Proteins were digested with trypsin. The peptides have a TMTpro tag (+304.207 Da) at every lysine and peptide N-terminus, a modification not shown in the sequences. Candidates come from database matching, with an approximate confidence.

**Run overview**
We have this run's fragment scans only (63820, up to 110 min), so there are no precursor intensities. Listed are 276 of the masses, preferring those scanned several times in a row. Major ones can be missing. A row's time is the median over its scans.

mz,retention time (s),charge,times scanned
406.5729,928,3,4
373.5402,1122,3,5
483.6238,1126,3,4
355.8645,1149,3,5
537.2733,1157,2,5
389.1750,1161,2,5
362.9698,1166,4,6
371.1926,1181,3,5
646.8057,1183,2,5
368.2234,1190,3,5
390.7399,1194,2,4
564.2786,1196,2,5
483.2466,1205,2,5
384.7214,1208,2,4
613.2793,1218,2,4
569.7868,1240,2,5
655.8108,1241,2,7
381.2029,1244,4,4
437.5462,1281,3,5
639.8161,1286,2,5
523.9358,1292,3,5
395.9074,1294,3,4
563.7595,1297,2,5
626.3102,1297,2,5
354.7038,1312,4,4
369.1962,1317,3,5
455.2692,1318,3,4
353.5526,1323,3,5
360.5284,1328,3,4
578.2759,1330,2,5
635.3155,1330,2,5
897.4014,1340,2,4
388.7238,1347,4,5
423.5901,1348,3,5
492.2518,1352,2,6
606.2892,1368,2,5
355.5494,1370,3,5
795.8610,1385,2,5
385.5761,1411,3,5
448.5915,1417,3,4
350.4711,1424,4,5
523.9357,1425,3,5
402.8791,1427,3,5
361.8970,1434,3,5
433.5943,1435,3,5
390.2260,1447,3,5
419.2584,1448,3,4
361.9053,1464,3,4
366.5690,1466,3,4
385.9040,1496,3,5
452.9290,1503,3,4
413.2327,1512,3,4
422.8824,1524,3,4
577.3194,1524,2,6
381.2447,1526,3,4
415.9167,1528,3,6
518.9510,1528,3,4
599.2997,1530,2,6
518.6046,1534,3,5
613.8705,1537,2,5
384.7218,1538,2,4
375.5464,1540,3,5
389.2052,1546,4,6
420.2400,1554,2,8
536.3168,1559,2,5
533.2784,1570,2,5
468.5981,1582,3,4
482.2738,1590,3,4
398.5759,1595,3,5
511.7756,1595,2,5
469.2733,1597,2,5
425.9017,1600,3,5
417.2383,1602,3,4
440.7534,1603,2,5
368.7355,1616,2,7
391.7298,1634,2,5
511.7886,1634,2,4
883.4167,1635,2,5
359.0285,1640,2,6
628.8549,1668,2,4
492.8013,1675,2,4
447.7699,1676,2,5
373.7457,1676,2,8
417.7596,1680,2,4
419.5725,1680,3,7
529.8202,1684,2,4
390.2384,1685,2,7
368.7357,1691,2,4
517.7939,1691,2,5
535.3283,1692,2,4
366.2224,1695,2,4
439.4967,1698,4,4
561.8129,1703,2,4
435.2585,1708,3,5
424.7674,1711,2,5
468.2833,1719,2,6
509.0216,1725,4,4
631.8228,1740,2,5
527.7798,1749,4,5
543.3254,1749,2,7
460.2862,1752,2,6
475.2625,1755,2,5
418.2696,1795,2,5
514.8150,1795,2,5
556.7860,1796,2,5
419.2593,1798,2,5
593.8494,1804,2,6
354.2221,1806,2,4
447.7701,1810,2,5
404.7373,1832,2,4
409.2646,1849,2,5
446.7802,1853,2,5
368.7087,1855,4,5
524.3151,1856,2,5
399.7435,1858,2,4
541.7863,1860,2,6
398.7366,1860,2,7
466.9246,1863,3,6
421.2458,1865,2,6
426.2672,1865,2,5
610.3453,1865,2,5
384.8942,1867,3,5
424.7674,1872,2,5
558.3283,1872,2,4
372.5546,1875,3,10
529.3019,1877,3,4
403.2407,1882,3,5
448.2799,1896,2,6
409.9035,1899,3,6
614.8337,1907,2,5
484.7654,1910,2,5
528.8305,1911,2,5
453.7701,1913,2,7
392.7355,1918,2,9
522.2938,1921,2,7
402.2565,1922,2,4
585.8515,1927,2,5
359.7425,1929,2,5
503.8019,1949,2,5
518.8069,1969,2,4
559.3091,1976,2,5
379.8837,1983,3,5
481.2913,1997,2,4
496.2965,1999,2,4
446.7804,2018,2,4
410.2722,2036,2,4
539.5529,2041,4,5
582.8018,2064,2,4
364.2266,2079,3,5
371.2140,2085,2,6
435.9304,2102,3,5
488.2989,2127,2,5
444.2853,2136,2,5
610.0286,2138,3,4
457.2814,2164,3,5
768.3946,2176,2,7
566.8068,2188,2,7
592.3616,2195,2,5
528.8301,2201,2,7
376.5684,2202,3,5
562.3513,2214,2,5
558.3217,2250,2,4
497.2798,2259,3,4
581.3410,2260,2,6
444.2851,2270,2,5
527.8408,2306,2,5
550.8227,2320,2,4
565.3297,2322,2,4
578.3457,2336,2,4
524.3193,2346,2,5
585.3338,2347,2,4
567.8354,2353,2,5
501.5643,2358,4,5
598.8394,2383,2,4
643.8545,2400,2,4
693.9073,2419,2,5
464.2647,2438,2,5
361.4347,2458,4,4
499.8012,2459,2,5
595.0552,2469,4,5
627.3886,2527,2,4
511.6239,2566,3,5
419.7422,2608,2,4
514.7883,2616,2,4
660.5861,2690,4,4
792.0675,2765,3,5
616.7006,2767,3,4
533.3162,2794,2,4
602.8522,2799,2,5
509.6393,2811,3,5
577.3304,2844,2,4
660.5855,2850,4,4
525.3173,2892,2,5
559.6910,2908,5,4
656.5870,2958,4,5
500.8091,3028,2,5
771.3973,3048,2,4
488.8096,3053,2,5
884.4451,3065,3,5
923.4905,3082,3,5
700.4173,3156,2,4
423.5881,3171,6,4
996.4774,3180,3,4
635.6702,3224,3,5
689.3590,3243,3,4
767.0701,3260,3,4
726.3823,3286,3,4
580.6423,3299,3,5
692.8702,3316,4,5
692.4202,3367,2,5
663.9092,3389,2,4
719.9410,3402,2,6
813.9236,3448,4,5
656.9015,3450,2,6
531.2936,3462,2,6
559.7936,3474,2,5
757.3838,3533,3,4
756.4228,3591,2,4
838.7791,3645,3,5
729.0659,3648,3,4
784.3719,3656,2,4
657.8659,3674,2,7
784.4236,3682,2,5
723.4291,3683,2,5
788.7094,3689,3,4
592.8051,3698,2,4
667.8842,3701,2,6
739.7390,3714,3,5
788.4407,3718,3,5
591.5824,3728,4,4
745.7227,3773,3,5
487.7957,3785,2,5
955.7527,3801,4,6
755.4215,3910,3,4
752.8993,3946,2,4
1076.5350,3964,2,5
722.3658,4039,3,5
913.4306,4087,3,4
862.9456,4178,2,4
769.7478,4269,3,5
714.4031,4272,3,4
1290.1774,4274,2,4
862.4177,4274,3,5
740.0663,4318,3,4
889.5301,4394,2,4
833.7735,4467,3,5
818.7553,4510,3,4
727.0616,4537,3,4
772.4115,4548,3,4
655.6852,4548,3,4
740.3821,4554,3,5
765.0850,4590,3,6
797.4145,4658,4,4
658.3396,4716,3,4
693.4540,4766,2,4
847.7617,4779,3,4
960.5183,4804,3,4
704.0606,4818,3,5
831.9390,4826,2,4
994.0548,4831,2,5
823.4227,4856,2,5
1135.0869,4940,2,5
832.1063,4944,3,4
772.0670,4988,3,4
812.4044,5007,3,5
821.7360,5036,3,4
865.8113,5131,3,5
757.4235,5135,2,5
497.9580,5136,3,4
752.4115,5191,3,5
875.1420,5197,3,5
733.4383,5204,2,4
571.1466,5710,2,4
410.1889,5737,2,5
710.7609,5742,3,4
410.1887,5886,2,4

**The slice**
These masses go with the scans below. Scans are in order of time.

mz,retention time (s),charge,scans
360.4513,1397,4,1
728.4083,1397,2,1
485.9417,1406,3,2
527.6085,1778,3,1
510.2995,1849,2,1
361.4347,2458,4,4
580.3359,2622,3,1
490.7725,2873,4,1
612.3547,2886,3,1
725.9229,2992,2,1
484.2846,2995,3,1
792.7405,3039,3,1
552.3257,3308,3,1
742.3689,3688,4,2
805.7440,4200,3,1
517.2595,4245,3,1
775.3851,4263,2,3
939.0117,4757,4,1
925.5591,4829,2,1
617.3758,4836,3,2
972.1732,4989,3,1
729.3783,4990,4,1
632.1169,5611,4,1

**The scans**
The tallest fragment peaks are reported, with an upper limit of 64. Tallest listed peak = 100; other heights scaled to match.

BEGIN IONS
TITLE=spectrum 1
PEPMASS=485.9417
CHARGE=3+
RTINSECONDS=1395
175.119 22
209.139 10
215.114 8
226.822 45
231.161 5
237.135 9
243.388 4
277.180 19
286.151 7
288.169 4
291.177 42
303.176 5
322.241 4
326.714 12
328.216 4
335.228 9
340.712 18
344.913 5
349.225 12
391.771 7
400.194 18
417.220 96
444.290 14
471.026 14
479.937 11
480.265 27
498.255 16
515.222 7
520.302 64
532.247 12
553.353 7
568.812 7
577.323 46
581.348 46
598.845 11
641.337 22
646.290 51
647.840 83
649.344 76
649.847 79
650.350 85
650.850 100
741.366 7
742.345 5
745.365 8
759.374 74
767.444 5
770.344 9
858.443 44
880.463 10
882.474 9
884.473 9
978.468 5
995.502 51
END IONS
Potential peptides:
1. RHVLNDNAGR, probability 99%
Fragment matches:
y1+ 175.119
HV-CO internal 209.139
y2-NH3+ 215.114
b1++ 231.161
HV internal 237.135
y3-NH3+ 286.151
b2-NH3++ 291.177
y3+ 303.176
b3-NH3++ 340.712
b3++ 349.225
y4-NH3+ 400.194
y4+ 417.220
p-H2O+++ 479.937
p-NH3+++ 480.265
y9++ 498.255
y5-NH3+ 515.222
b6++ 520.302
y5+ 532.247
b7-NH3++ 568.812
b7++ 577.323
b2-NH3+ 581.348
y6+ 646.290
y7-H2O+ 741.366
y7-NH3+ 742.345
y7+ 759.374
y8+ 858.443
y9-NH3+ 978.468
y9+ 995.502

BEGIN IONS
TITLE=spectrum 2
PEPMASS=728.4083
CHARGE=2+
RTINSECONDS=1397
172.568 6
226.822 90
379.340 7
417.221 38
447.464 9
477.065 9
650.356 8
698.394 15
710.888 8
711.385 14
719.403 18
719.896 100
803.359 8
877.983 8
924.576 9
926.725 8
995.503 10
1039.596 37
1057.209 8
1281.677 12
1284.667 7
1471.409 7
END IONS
Potential peptides:
1. RHVLNDNAGR, probability 90%
Fragment matches:
y4+ 417.221
p-H2O++ 719.403
p-NH3++ 719.896
b5+ 924.576
y9+ 995.503
b6+ 1039.596

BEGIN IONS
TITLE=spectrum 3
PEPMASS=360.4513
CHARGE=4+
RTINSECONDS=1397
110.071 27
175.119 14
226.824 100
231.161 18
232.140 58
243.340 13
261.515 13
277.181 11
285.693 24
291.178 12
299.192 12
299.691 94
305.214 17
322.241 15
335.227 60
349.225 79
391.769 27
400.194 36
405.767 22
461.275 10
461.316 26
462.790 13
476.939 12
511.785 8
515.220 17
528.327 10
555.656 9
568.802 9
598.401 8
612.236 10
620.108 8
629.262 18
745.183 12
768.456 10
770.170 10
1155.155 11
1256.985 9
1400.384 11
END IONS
Against scan 1, the neutral mass is about 17.03 Da lighter. Shared peaks include that scan's b1++, b3++ and y1+. Moved by the same mass: that scan's y4+ to 400.194, y5+ to 515.220, y6+ to 629.262.
Potential peptides:
1. RHVLNDN[-17.0265]AGR, probability 75%
2. something unlisted, probability 25%
Fragment matches:
imm(H) 110.071
y1+ 175.119
b1++ 231.161
y2+ 232.140
b2-NH3++ 291.178
b2++ 299.691
whole tag 305.214
b3++ 349.225
y4+ 400.194
b4++ 405.767
b1+ 461.316
b5++ 462.790
b6-NH3++ 511.785
y5+ 515.220
y6-NH3+ 612.236
y6+ 629.262

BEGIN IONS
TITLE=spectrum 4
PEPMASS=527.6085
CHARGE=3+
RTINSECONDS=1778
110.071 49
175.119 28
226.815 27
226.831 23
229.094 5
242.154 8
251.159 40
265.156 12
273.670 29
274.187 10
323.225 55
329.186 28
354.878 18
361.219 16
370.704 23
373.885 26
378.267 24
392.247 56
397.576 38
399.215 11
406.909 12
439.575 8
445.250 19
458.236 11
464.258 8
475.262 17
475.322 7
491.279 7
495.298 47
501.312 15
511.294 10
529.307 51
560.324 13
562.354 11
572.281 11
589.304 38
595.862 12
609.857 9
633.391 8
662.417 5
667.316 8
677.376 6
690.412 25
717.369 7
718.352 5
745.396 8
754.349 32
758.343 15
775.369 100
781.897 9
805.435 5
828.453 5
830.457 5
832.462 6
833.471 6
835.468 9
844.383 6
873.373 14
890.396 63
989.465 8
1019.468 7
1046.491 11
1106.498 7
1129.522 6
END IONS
Potential peptides:
1. GISAGHSQNSYR, probability 90%
Fragment matches:
imm(H) 110.071
y1+ 175.119
b2+ 475.322
b3+ 562.354
b4+ 633.391
a5+ 662.417
y5+ 667.316
b5+ 690.412
y6+ 754.349
y9+ 1019.468
y10+ 1106.498

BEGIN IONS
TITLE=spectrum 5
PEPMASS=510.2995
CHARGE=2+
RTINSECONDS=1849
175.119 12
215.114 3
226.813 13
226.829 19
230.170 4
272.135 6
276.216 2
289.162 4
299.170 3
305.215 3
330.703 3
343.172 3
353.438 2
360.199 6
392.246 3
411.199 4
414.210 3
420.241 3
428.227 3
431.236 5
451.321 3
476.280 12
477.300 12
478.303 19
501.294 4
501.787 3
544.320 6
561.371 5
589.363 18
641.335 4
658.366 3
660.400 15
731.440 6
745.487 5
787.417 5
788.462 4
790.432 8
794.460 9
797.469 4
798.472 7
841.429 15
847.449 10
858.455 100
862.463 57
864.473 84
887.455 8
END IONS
Potential peptides:
1. GNLAAGGR, probability 99%
Fragment matches:
y1+ 175.119
y2-NH3+ 215.114
y3-NH3+ 272.135
y3+ 289.162
NLA internal 299.170
whole tag 305.215
y4-NH3+ 343.172
y4+ 360.199
y5-NH3+ 414.210
y5+ 431.236
b2+ 476.280
p-H2O++ 501.294
p-NH3++ 501.787
y6+ 544.320
a3+ 561.371
b3+ 589.363
y7-NH3+ 641.335
y7+ 658.366
b4+ 660.400
b5+ 731.440
b6+ 788.462

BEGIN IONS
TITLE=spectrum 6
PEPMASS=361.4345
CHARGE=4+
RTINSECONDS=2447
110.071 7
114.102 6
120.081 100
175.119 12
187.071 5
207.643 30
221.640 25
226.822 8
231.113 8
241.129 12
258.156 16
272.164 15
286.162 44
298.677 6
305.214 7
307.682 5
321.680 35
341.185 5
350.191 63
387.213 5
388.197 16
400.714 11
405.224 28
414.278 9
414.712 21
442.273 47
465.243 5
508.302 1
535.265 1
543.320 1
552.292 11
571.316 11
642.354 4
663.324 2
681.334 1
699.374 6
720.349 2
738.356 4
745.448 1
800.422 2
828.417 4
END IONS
Potential peptides: none found

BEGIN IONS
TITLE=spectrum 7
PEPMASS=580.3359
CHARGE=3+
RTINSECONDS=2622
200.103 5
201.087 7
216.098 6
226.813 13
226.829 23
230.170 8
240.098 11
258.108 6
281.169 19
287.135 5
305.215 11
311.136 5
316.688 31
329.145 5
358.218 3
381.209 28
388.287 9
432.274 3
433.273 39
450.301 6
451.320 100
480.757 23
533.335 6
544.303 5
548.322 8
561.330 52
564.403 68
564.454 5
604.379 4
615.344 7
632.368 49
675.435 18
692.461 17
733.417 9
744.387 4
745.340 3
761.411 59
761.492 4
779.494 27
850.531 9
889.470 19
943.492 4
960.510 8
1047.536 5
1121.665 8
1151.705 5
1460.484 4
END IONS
Potential peptides:
1. QQAEQASQLK, probability 99%
Fragment matches:
QA internal 200.103
AE internal 201.087
SQ internal 216.098
EQ-H2O internal 240.098
EQ internal 258.108
QAS internal 287.135
whole tag 305.215
QAE-H2O internal 311.136
QAE internal 329.145
b1+ 433.273
y1+ 451.320
a2+ 533.335
b2-NH3+ 544.303
b2+ 561.330
y2+ 564.403
a3+ 604.379
b3-NH3+ 615.344
b3+ 632.368
y3-NH3+ 675.435
y3+ 692.461
a4+ 733.417
b4-NH3+ 744.387
b4+ 761.411
y4+ 779.494
y5+ 850.531
b5+ 889.470
b6+ 960.510
b7+ 1047.536

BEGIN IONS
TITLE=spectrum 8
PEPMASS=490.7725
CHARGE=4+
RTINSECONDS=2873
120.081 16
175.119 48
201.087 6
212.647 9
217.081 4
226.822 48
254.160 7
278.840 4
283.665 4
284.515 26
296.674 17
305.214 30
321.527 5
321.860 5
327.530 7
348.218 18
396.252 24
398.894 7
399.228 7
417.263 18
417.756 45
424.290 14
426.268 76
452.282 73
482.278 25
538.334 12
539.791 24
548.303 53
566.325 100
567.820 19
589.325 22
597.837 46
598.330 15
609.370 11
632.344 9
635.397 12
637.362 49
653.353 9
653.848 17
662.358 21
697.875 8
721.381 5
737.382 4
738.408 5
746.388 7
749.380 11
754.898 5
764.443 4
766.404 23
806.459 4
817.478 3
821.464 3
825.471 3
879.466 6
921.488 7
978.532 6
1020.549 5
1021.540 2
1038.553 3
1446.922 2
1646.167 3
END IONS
Potential peptides:
1. FNAEVDEPRPGLRR, probability 99%
Fragment matches:
imm(F) 120.081
y1+ 175.119
AE internal 201.087
PR internal 254.160
y7+++ 284.515
whole tag 305.214
y8+++ 327.530
y10+++ 398.894
y10+++ isotope 399.228
y7-NH3++ 417.756
a1+ 424.290
y7++ 426.268
b1+ 452.282
y8-NH3++ 482.278
a2+ 538.334
y9-NH3++ 539.791
y9++ 548.303
b2+ 566.325
y10-NH3++ 589.325
y10++ 597.837
a3+ 609.370
b3+ 637.362
y11-H2O++ 653.353
y11-NH3++ 653.848
y11++ 662.358
y12++ 697.875
a4+ 738.408
y13-NH3++ 746.388
b4-NH3+ 749.380
y13++ 754.898
b4+ 766.404

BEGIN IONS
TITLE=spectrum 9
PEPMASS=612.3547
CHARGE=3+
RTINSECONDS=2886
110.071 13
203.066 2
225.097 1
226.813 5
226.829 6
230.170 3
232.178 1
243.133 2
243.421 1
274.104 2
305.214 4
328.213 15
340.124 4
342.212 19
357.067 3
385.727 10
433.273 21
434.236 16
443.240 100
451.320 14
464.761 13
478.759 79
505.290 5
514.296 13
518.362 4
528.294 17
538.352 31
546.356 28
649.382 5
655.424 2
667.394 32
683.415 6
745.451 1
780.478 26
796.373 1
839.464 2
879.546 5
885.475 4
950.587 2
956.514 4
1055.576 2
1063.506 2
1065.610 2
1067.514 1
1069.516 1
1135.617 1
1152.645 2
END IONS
Potential peptides:
1. QIHSDAVIESK, probability 99%
Fragment matches:
imm(H) 110.071
SD internal 203.066
HS internal 225.097
IE internal 243.133
SDA internal 274.104
whole tag 305.214
HSD internal 340.124
b3++ 342.212
b4++ 385.727
b1+ 433.273
b5-H2O++ 434.236
b5++ 443.240
y1+ 451.320
b6++ 478.759
a2+ 518.362
b7++ 528.294
y2+ 538.352
b2+ 546.356
y3-H2O+ 649.382
a3+ 655.424
y3+ 667.394
b3+ 683.415
y4+ 780.478
y5+ 879.546
b5+ 885.475
y6+ 950.587
b6+ 956.514
b7+ 1055.576
y7+ 1065.610
y8-NH3+ 1135.617
y8+ 1152.645

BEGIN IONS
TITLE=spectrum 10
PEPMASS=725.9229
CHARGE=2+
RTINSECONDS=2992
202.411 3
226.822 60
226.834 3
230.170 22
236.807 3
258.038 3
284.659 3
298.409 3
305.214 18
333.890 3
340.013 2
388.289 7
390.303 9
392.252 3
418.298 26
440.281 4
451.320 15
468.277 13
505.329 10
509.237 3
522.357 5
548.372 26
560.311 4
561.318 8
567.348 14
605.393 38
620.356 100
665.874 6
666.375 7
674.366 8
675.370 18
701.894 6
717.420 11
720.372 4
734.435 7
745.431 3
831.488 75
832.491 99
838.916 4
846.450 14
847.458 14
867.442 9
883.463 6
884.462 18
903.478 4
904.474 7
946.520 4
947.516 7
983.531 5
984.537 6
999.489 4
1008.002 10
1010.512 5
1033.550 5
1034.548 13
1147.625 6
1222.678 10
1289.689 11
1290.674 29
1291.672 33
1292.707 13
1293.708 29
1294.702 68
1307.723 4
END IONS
Potential peptides:
1. LSDPEGPK, probability 99%
Fragment matches:
whole tag 305.214
a1+ 390.303
b1+ 418.298
y1+ 451.320
b2+ 505.329
y2+ 548.372
y3+ 605.393
b3+ 620.356
y4+ 734.435
y5+ 831.488
b5+ 846.450
b5+ isotope 847.458
b6+ 903.478
y6+ 946.520
y7+ 1033.550

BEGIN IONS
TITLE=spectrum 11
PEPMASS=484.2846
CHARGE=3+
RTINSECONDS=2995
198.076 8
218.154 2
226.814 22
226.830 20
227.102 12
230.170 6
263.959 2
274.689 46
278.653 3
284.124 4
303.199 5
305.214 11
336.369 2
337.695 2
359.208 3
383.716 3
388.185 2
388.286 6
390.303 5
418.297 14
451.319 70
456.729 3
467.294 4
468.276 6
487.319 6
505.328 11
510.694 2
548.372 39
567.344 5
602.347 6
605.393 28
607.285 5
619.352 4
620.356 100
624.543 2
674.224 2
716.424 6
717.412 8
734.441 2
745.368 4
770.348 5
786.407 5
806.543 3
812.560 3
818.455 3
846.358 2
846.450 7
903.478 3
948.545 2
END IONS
Same neutral mass as scan 10, in a different charge state and at about the same time. Recurring here: that scan's b2+, b3+, b5+, b6+, y1+, y2+, y3+ and y4+.
Potential peptides:
1. LSDPEGPK, probability 99%
Fragment matches:
PE internal 227.102
y2++ 274.689
PEG internal 284.124
y3++ 303.199
whole tag 305.214
y4-NH3++ 359.208
a1+ 390.303
b1+ 418.297
y1+ 451.319
b2-H2O+ 487.319
b2+ 505.328
y2+ 548.372
b3-H2O+ 602.347
y3+ 605.393
b3+ 620.356
y4-H2O+ 716.424
b4+ 717.412
y4+ 734.441
a5+ 818.455
b5+ 846.450
b6+ 903.478

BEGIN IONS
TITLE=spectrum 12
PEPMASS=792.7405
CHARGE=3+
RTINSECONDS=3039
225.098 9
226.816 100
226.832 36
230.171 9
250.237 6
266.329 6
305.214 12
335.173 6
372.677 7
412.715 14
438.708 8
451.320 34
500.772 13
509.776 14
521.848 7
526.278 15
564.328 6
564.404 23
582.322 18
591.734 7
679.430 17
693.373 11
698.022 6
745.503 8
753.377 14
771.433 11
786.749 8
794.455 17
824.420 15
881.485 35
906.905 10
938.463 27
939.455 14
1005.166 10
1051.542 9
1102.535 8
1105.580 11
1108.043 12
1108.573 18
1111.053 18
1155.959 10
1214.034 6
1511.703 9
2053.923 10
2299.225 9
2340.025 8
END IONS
Potential peptides:
1. GGYGNANIGYSHSDDIK, probability 99%
Fragment matches:
SH internal 225.098
whole tag 305.214
y1+ 451.320
y6-H2O++ 500.772
y6++ 509.776
y2+ 564.404
b3+ 582.322
y3+ 679.430
b5+ 753.377
y4+ 794.455
b6+ 824.420
y5+ 881.485
b15++ 906.905
b7+ 938.463
b8+ 1051.542
y7+ 1105.580
b9+ 1108.573

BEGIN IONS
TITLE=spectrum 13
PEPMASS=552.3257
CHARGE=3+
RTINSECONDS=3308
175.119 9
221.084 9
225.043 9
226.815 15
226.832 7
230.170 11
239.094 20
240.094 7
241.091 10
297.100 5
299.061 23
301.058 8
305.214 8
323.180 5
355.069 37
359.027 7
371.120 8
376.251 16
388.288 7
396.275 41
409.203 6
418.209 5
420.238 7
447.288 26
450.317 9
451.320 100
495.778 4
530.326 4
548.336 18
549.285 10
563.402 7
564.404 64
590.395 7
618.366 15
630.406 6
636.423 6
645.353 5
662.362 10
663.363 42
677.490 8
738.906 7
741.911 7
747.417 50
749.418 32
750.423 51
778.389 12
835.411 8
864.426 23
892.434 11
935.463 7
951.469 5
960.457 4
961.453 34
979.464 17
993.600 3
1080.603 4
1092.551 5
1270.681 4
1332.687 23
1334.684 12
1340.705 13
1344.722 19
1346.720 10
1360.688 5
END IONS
Potential peptides:
1. AATDNGGSLIK, probability 90%
Fragment matches:
whole tag 305.214
b1+ 376.251
b2+ 447.288
y1+ 451.320
b3-H2O+ 530.326
b3+ 548.336
y2+ 564.404
b4-H2O+ 645.353
b4+ 663.363
y3+ 677.490
b8-NH3+ 961.453

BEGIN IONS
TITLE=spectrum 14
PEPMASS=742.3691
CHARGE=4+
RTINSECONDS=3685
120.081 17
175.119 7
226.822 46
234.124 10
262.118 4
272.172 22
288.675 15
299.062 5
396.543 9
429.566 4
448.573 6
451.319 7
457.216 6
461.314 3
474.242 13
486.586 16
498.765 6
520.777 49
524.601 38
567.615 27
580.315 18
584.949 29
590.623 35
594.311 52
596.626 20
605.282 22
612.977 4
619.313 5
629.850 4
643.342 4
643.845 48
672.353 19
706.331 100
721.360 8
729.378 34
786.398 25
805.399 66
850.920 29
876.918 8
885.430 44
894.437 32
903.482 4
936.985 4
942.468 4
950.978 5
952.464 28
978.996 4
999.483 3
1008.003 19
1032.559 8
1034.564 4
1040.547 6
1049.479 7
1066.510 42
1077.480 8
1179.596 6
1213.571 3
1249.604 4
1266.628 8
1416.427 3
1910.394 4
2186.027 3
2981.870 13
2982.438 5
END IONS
Potential peptides:
1. RDPETHFVGNNESINFVTMNNAR, probability 99%
Fragment matches:
imm(F) 120.081
y1+ 175.119
NF-CO internal 234.124
NF internal 262.118
b2++ 288.675
b7+++ 396.543
b8+++ 429.566
b9+++ 448.573
y4-NH3+ 457.216
b1+ 461.314
y4+ 474.242
b10+++ 486.586
b6++ 520.777
b11+++ 524.601
b12+++ 567.615
b7++ 594.311
b13+++ 596.626
y5+ 605.282
b8++ 643.845
b9++ 672.353
y6+ 706.331
b16+++ 721.360
b10++ 729.378
b11++ 786.398
y7+ 805.399
b12++ 850.920
b13-H2O++ 885.430
b13++ 894.437
b5+ 903.482
b14-NH3++ 942.468
b14++ 950.978
y8+ 952.464
b15-NH3++ 999.483
b15++ 1008.003
b6+ 1040.547
y9-NH3+ 1049.479
y9+ 1066.510
y10+ 1179.596
y11-NH3+ 1249.604
y11+ 1266.628

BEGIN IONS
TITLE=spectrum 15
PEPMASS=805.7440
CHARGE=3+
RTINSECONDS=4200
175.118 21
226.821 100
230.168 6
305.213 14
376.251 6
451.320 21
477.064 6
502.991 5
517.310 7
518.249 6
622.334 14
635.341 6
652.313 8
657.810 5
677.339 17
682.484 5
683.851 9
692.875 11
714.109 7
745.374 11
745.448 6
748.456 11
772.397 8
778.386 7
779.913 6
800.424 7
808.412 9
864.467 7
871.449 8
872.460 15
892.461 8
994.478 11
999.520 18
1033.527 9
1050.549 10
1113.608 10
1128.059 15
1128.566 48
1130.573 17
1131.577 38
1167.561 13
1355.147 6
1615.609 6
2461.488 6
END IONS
Potential peptides:
1. TTDWADATHIQVSINPADR, probability 90%
Fragment matches:
y1+ 175.118
whole tag 305.213
b3+ 622.334
b9++ 652.313
y7+ 772.397
b4+ 808.412
b6+ 994.478
y9+ 999.520

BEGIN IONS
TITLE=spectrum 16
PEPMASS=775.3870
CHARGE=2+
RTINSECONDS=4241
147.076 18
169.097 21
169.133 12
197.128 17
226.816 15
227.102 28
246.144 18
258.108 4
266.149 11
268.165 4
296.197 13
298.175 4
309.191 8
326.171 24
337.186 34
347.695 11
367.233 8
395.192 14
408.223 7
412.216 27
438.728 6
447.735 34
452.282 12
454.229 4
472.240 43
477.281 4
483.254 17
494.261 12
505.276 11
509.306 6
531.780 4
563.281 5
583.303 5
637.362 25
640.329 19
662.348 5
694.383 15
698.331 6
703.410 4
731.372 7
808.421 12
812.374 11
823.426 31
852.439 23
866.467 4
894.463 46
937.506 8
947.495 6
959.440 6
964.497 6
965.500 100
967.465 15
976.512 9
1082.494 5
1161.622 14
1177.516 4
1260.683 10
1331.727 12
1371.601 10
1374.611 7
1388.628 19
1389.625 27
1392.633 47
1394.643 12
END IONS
Potential peptides:
1. YDDNFMSVVR, probability 90%
Fragment matches:
b2+ 583.303
b3+ 698.331
b4+ 812.374
y7+ 852.439
b5+ 959.440
y8+ 967.465
y9+ 1082.494
b7+ 1177.516

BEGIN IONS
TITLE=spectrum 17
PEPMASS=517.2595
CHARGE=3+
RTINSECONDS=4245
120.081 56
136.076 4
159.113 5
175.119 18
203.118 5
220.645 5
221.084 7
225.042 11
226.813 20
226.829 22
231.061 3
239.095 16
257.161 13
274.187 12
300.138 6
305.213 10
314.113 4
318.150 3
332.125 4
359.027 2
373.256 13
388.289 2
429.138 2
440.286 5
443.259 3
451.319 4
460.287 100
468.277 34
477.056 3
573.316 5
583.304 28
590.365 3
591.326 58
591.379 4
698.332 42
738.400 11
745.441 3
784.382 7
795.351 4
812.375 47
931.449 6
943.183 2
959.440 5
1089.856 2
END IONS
Same neutral mass as scan 16, at another charge and at about the same time. Recurring here: that scan's b2+, b3+, b4+ and b5+.
Potential peptides:
1. YDDNFMSVVR, probability 99%
Fragment matches:
imm(F) 120.081
imm(Y) 136.076
y1+ 175.119
DD internal 231.061
y2-NH3+ 257.161
y2+ 274.187
MSV-H2O internal 300.138
whole tag 305.213
MSV internal 318.150
y3+ 373.256
a1+ 440.286
y4-NH3+ 443.259
y4+ 460.287
b1+ 468.277
y5-H2O+ 573.316
b2+ 583.304
y5+ 591.326
b3+ 698.332
y6+ 738.400
a4+ 784.382
b4-NH3+ 795.351
b4+ 812.375
a5+ 931.449
b5+ 959.440

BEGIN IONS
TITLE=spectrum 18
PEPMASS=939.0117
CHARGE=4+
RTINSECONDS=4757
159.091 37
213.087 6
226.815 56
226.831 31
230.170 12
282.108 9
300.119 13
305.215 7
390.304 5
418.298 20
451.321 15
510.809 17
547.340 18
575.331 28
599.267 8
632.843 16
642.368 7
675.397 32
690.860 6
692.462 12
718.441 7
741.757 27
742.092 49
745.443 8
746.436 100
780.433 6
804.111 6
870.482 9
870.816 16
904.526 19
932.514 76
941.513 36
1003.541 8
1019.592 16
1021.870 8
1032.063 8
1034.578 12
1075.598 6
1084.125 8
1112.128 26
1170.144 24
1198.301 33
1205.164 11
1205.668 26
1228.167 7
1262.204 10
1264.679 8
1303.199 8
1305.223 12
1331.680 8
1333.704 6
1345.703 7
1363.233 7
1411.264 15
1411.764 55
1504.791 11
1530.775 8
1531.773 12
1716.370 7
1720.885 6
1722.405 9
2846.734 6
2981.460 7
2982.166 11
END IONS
Potential peptides:
1. LEQAWPDSLADGQLIKDDEGRDQLK, probability 99%
Fragment matches:
imm(W) 159.091
PD internal 213.087
PDS-H2O internal 282.108
PDS internal 300.119
whole tag 305.215
a1+ 390.304
b1+ 418.298
y1+ 451.321
y6++ 510.809
b2+ 547.340
y7++ 575.331
PDSLAD internal 599.267
y8++ 632.843
y11+++ 642.368
b3+ 675.397
y3+ 692.462
a4+ 718.441
y14+++ 741.757
y14+++ isotope 742.092
b4+ 746.436
y18+++ 870.482
y18+++ isotope 870.816
a5+ 904.526
b5+ 932.514
y12++ 1019.592
y14++ 1112.128
y16++ 1205.164
y16++ isotope 1205.668
y8+ 1264.679
y18++ 1305.223
y20++ 1411.264
b11+ 1530.775
b11+ isotope 1531.773

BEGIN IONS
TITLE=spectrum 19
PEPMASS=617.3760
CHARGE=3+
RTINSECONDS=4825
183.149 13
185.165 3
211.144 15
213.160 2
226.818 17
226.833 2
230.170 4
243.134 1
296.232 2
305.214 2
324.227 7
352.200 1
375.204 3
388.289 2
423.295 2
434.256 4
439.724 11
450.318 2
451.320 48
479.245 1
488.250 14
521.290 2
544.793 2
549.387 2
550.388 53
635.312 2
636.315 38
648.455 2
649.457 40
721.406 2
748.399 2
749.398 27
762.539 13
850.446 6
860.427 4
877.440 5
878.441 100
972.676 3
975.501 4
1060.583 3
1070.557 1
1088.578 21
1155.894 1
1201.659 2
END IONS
Potential peptides:
1. ESDIEPLIVVK, probability 99%
Fragment matches:
PL-CO internal 183.149
IV-CO internal 185.165
PL internal 211.144
IV internal 213.160
IE internal 243.134
whole tag 305.214
PLI internal 324.227
PLIV internal 423.295
b1+ 434.256
y1+ 451.320
b2+ 521.290
y2+ 550.388
b3+ 636.315
y3+ 649.457
a4+ 721.406
b4+ 749.398
y4+ 762.539
a5+ 850.446
b5-H2O+ 860.427
b5+ 878.441
y6+ 972.676
b6+ 975.501
a7+ 1060.583
b7+ 1088.578
b8+ 1201.659

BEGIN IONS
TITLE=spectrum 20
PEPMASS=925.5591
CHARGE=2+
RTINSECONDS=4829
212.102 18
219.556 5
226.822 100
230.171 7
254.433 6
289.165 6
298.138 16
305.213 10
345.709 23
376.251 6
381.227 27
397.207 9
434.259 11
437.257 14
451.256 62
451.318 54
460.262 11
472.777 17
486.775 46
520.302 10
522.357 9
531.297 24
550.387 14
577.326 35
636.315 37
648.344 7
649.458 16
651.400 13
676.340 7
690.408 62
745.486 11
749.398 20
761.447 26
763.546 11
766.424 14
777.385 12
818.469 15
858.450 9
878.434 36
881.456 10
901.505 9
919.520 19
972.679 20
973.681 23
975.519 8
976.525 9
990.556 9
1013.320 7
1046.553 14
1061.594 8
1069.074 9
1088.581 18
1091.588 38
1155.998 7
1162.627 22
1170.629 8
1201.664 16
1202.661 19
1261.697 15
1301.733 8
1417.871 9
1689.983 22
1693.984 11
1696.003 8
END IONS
The same neutral mass as scan 19, in a different charge state and at about the same time. Recurring here: that scan's b4+, b5+, b7+, b8+, y1+, y2+, y3+ and y6+.
Potential peptides:
1. ESDIEPLIVVK, probability 99%
Fragment matches:
whole tag 305.213
b1+ 434.259
y1+ 451.318
y2+ 550.387
b3+ 636.315
y3+ 649.458
b4+ 749.398
b5+ 878.434
y6+ 972.679
y6+ isotope 973.681
b7+ 1088.581
b8+ 1201.664
b8+ isotope 1202.661
Likely co-fragmented peptide: AGSGLAGTAASSSAGIPAEVAAHTVVAPLDDEAK (4+), giving b3+ 520.302, y2+ 522.357, b4+ 577.326, y3+ 651.400, b5+ 690.408, b6+ 761.447, y4+ 766.424, b7+ 818.469, y5+ 881.456, b8+ 919.520, b9+ 990.556, b10+ 1061.594, y7+ 1091.588, y8+ 1162.627, y9+ 1261.697

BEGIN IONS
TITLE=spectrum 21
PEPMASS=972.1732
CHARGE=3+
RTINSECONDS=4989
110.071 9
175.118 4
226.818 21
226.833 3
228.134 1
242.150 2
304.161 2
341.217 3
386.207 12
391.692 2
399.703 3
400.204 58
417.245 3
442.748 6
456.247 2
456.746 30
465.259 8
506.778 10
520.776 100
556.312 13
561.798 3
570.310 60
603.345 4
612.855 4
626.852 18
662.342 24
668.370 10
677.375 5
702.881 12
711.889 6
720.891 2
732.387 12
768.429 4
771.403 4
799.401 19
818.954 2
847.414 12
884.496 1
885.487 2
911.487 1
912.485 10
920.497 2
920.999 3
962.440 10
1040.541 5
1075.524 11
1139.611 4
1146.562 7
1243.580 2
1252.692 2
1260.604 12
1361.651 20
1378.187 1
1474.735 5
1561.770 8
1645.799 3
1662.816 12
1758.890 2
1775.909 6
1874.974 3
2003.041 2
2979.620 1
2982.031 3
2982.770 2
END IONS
Potential peptides:
1. NNEHIQVITSLTNALDDESVIER, probability 99%
Fragment matches:
imm(H) 110.071
y1+ 175.118
QV internal 228.134
IQ internal 242.150
y2+ 304.161
IQV internal 341.217
b4-NH3++ 391.692
b4++ 400.204
y3+ 417.245
b5++ 456.746
b6++ 520.776
b7-NH3++ 561.798
b7++ 570.310
y5+ 603.345
b8++ 626.852
b3+ 662.342
b9-H2O++ 668.370
b9++ 677.375
b10-H2O++ 711.889
b10++ 720.891
y6+ 732.387
b11-H2O++ 768.429
a4+ 771.403
b4+ 799.401
b12-H2O++ 818.954
y7+ 847.414
a5+ 884.496
b14-H2O++ 911.487
b5+ 912.485
b14++ 920.497
b14++ isotope 920.999
y8+ 962.440
b6+ 1040.541
y9+ 1075.524
b7+ 1139.611
y10+ 1146.562
y11-NH3+ 1243.580
b8+ 1252.692
y11+ 1260.604
y12+ 1361.651
y13+ 1474.735
y14+ 1561.770
y15-NH3+ 1645.799
y15+ 1662.816
y16+ 1775.909
y17+ 1874.974
y18+ 2003.041

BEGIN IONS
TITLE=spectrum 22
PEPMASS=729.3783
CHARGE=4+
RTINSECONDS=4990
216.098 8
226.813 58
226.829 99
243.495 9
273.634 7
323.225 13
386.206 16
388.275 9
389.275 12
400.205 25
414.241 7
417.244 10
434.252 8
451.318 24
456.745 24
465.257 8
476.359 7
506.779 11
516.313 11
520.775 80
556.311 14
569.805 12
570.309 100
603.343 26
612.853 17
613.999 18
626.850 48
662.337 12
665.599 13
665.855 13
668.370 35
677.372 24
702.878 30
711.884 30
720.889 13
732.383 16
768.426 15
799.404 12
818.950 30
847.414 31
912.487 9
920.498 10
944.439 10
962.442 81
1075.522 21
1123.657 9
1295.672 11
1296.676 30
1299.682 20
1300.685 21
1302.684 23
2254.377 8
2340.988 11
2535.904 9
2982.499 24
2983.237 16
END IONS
The same neutral mass as scan 21, in a different charge state and at about the same time. Shared peaks include scan 21's b10++, b14++, y3+, y5+, y6+, y7+, y8+ and y9+.
Potential peptides:
1. NNEHIQVITSLTNALDDESVIER, probability 90%
Fragment matches:
TN internal 216.098
b4++ 400.205
y3+ 417.244
b5++ 456.745
y4+ 516.313
b6++ 520.775
b7++ 570.309
y5+ 603.343
b8++ 626.850
b3+ 662.337
b9-H2O++ 668.370
b9++ 677.372
b10-H2O++ 711.884
b10++ 720.889
y6+ 732.383
b11-H2O++ 768.426
b4+ 799.404
b12-H2O++ 818.950
y7+ 847.414
b5+ 912.487
b14++ 920.498
y8-H2O+ 944.439
y8+ 962.442
y9+ 1075.522

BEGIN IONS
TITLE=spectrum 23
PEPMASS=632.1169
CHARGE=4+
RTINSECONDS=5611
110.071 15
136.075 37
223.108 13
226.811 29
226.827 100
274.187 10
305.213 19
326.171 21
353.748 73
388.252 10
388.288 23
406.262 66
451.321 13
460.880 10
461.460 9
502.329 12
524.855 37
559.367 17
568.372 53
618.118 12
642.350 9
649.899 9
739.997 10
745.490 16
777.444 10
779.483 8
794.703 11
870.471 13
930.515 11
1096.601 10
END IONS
Potential peptides: no peptide assigned

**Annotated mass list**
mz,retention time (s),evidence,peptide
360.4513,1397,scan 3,RHVLNDN[-17.0265]AGR (uncertain)
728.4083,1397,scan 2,RHVLNDNAGR
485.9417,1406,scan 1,RHVLNDNAGR
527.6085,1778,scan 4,GISAGHSQNSYR
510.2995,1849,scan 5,GNLAAGGR
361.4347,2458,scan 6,no label
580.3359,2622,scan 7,QQAEQASQLK
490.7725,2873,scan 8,FNAEVDEPRPGLRR
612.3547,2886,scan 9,QIHSDAVIESK
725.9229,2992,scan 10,LSDPEGPK
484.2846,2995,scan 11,LSDPEGPK
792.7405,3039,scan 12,GGYGNANIGYSHSDDIK
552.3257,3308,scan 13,AATDNGGSLIK
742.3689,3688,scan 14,RDPETHFVGNNESINFVTMNNAR
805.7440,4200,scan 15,TTDWADATHIQVSINPADR
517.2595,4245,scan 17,YDDNFMSVVR
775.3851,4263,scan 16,YDDNFMSVVR
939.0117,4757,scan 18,LEQAWPDSLADGQLIKDDEGRDQLK
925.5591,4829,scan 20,ESDIEPLIVVK
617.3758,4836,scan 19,ESDIEPLIVVK
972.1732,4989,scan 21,NNEHIQVITSLTNALDDESVIER
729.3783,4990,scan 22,NNEHIQVITSLTNALDDESVIER
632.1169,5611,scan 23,no label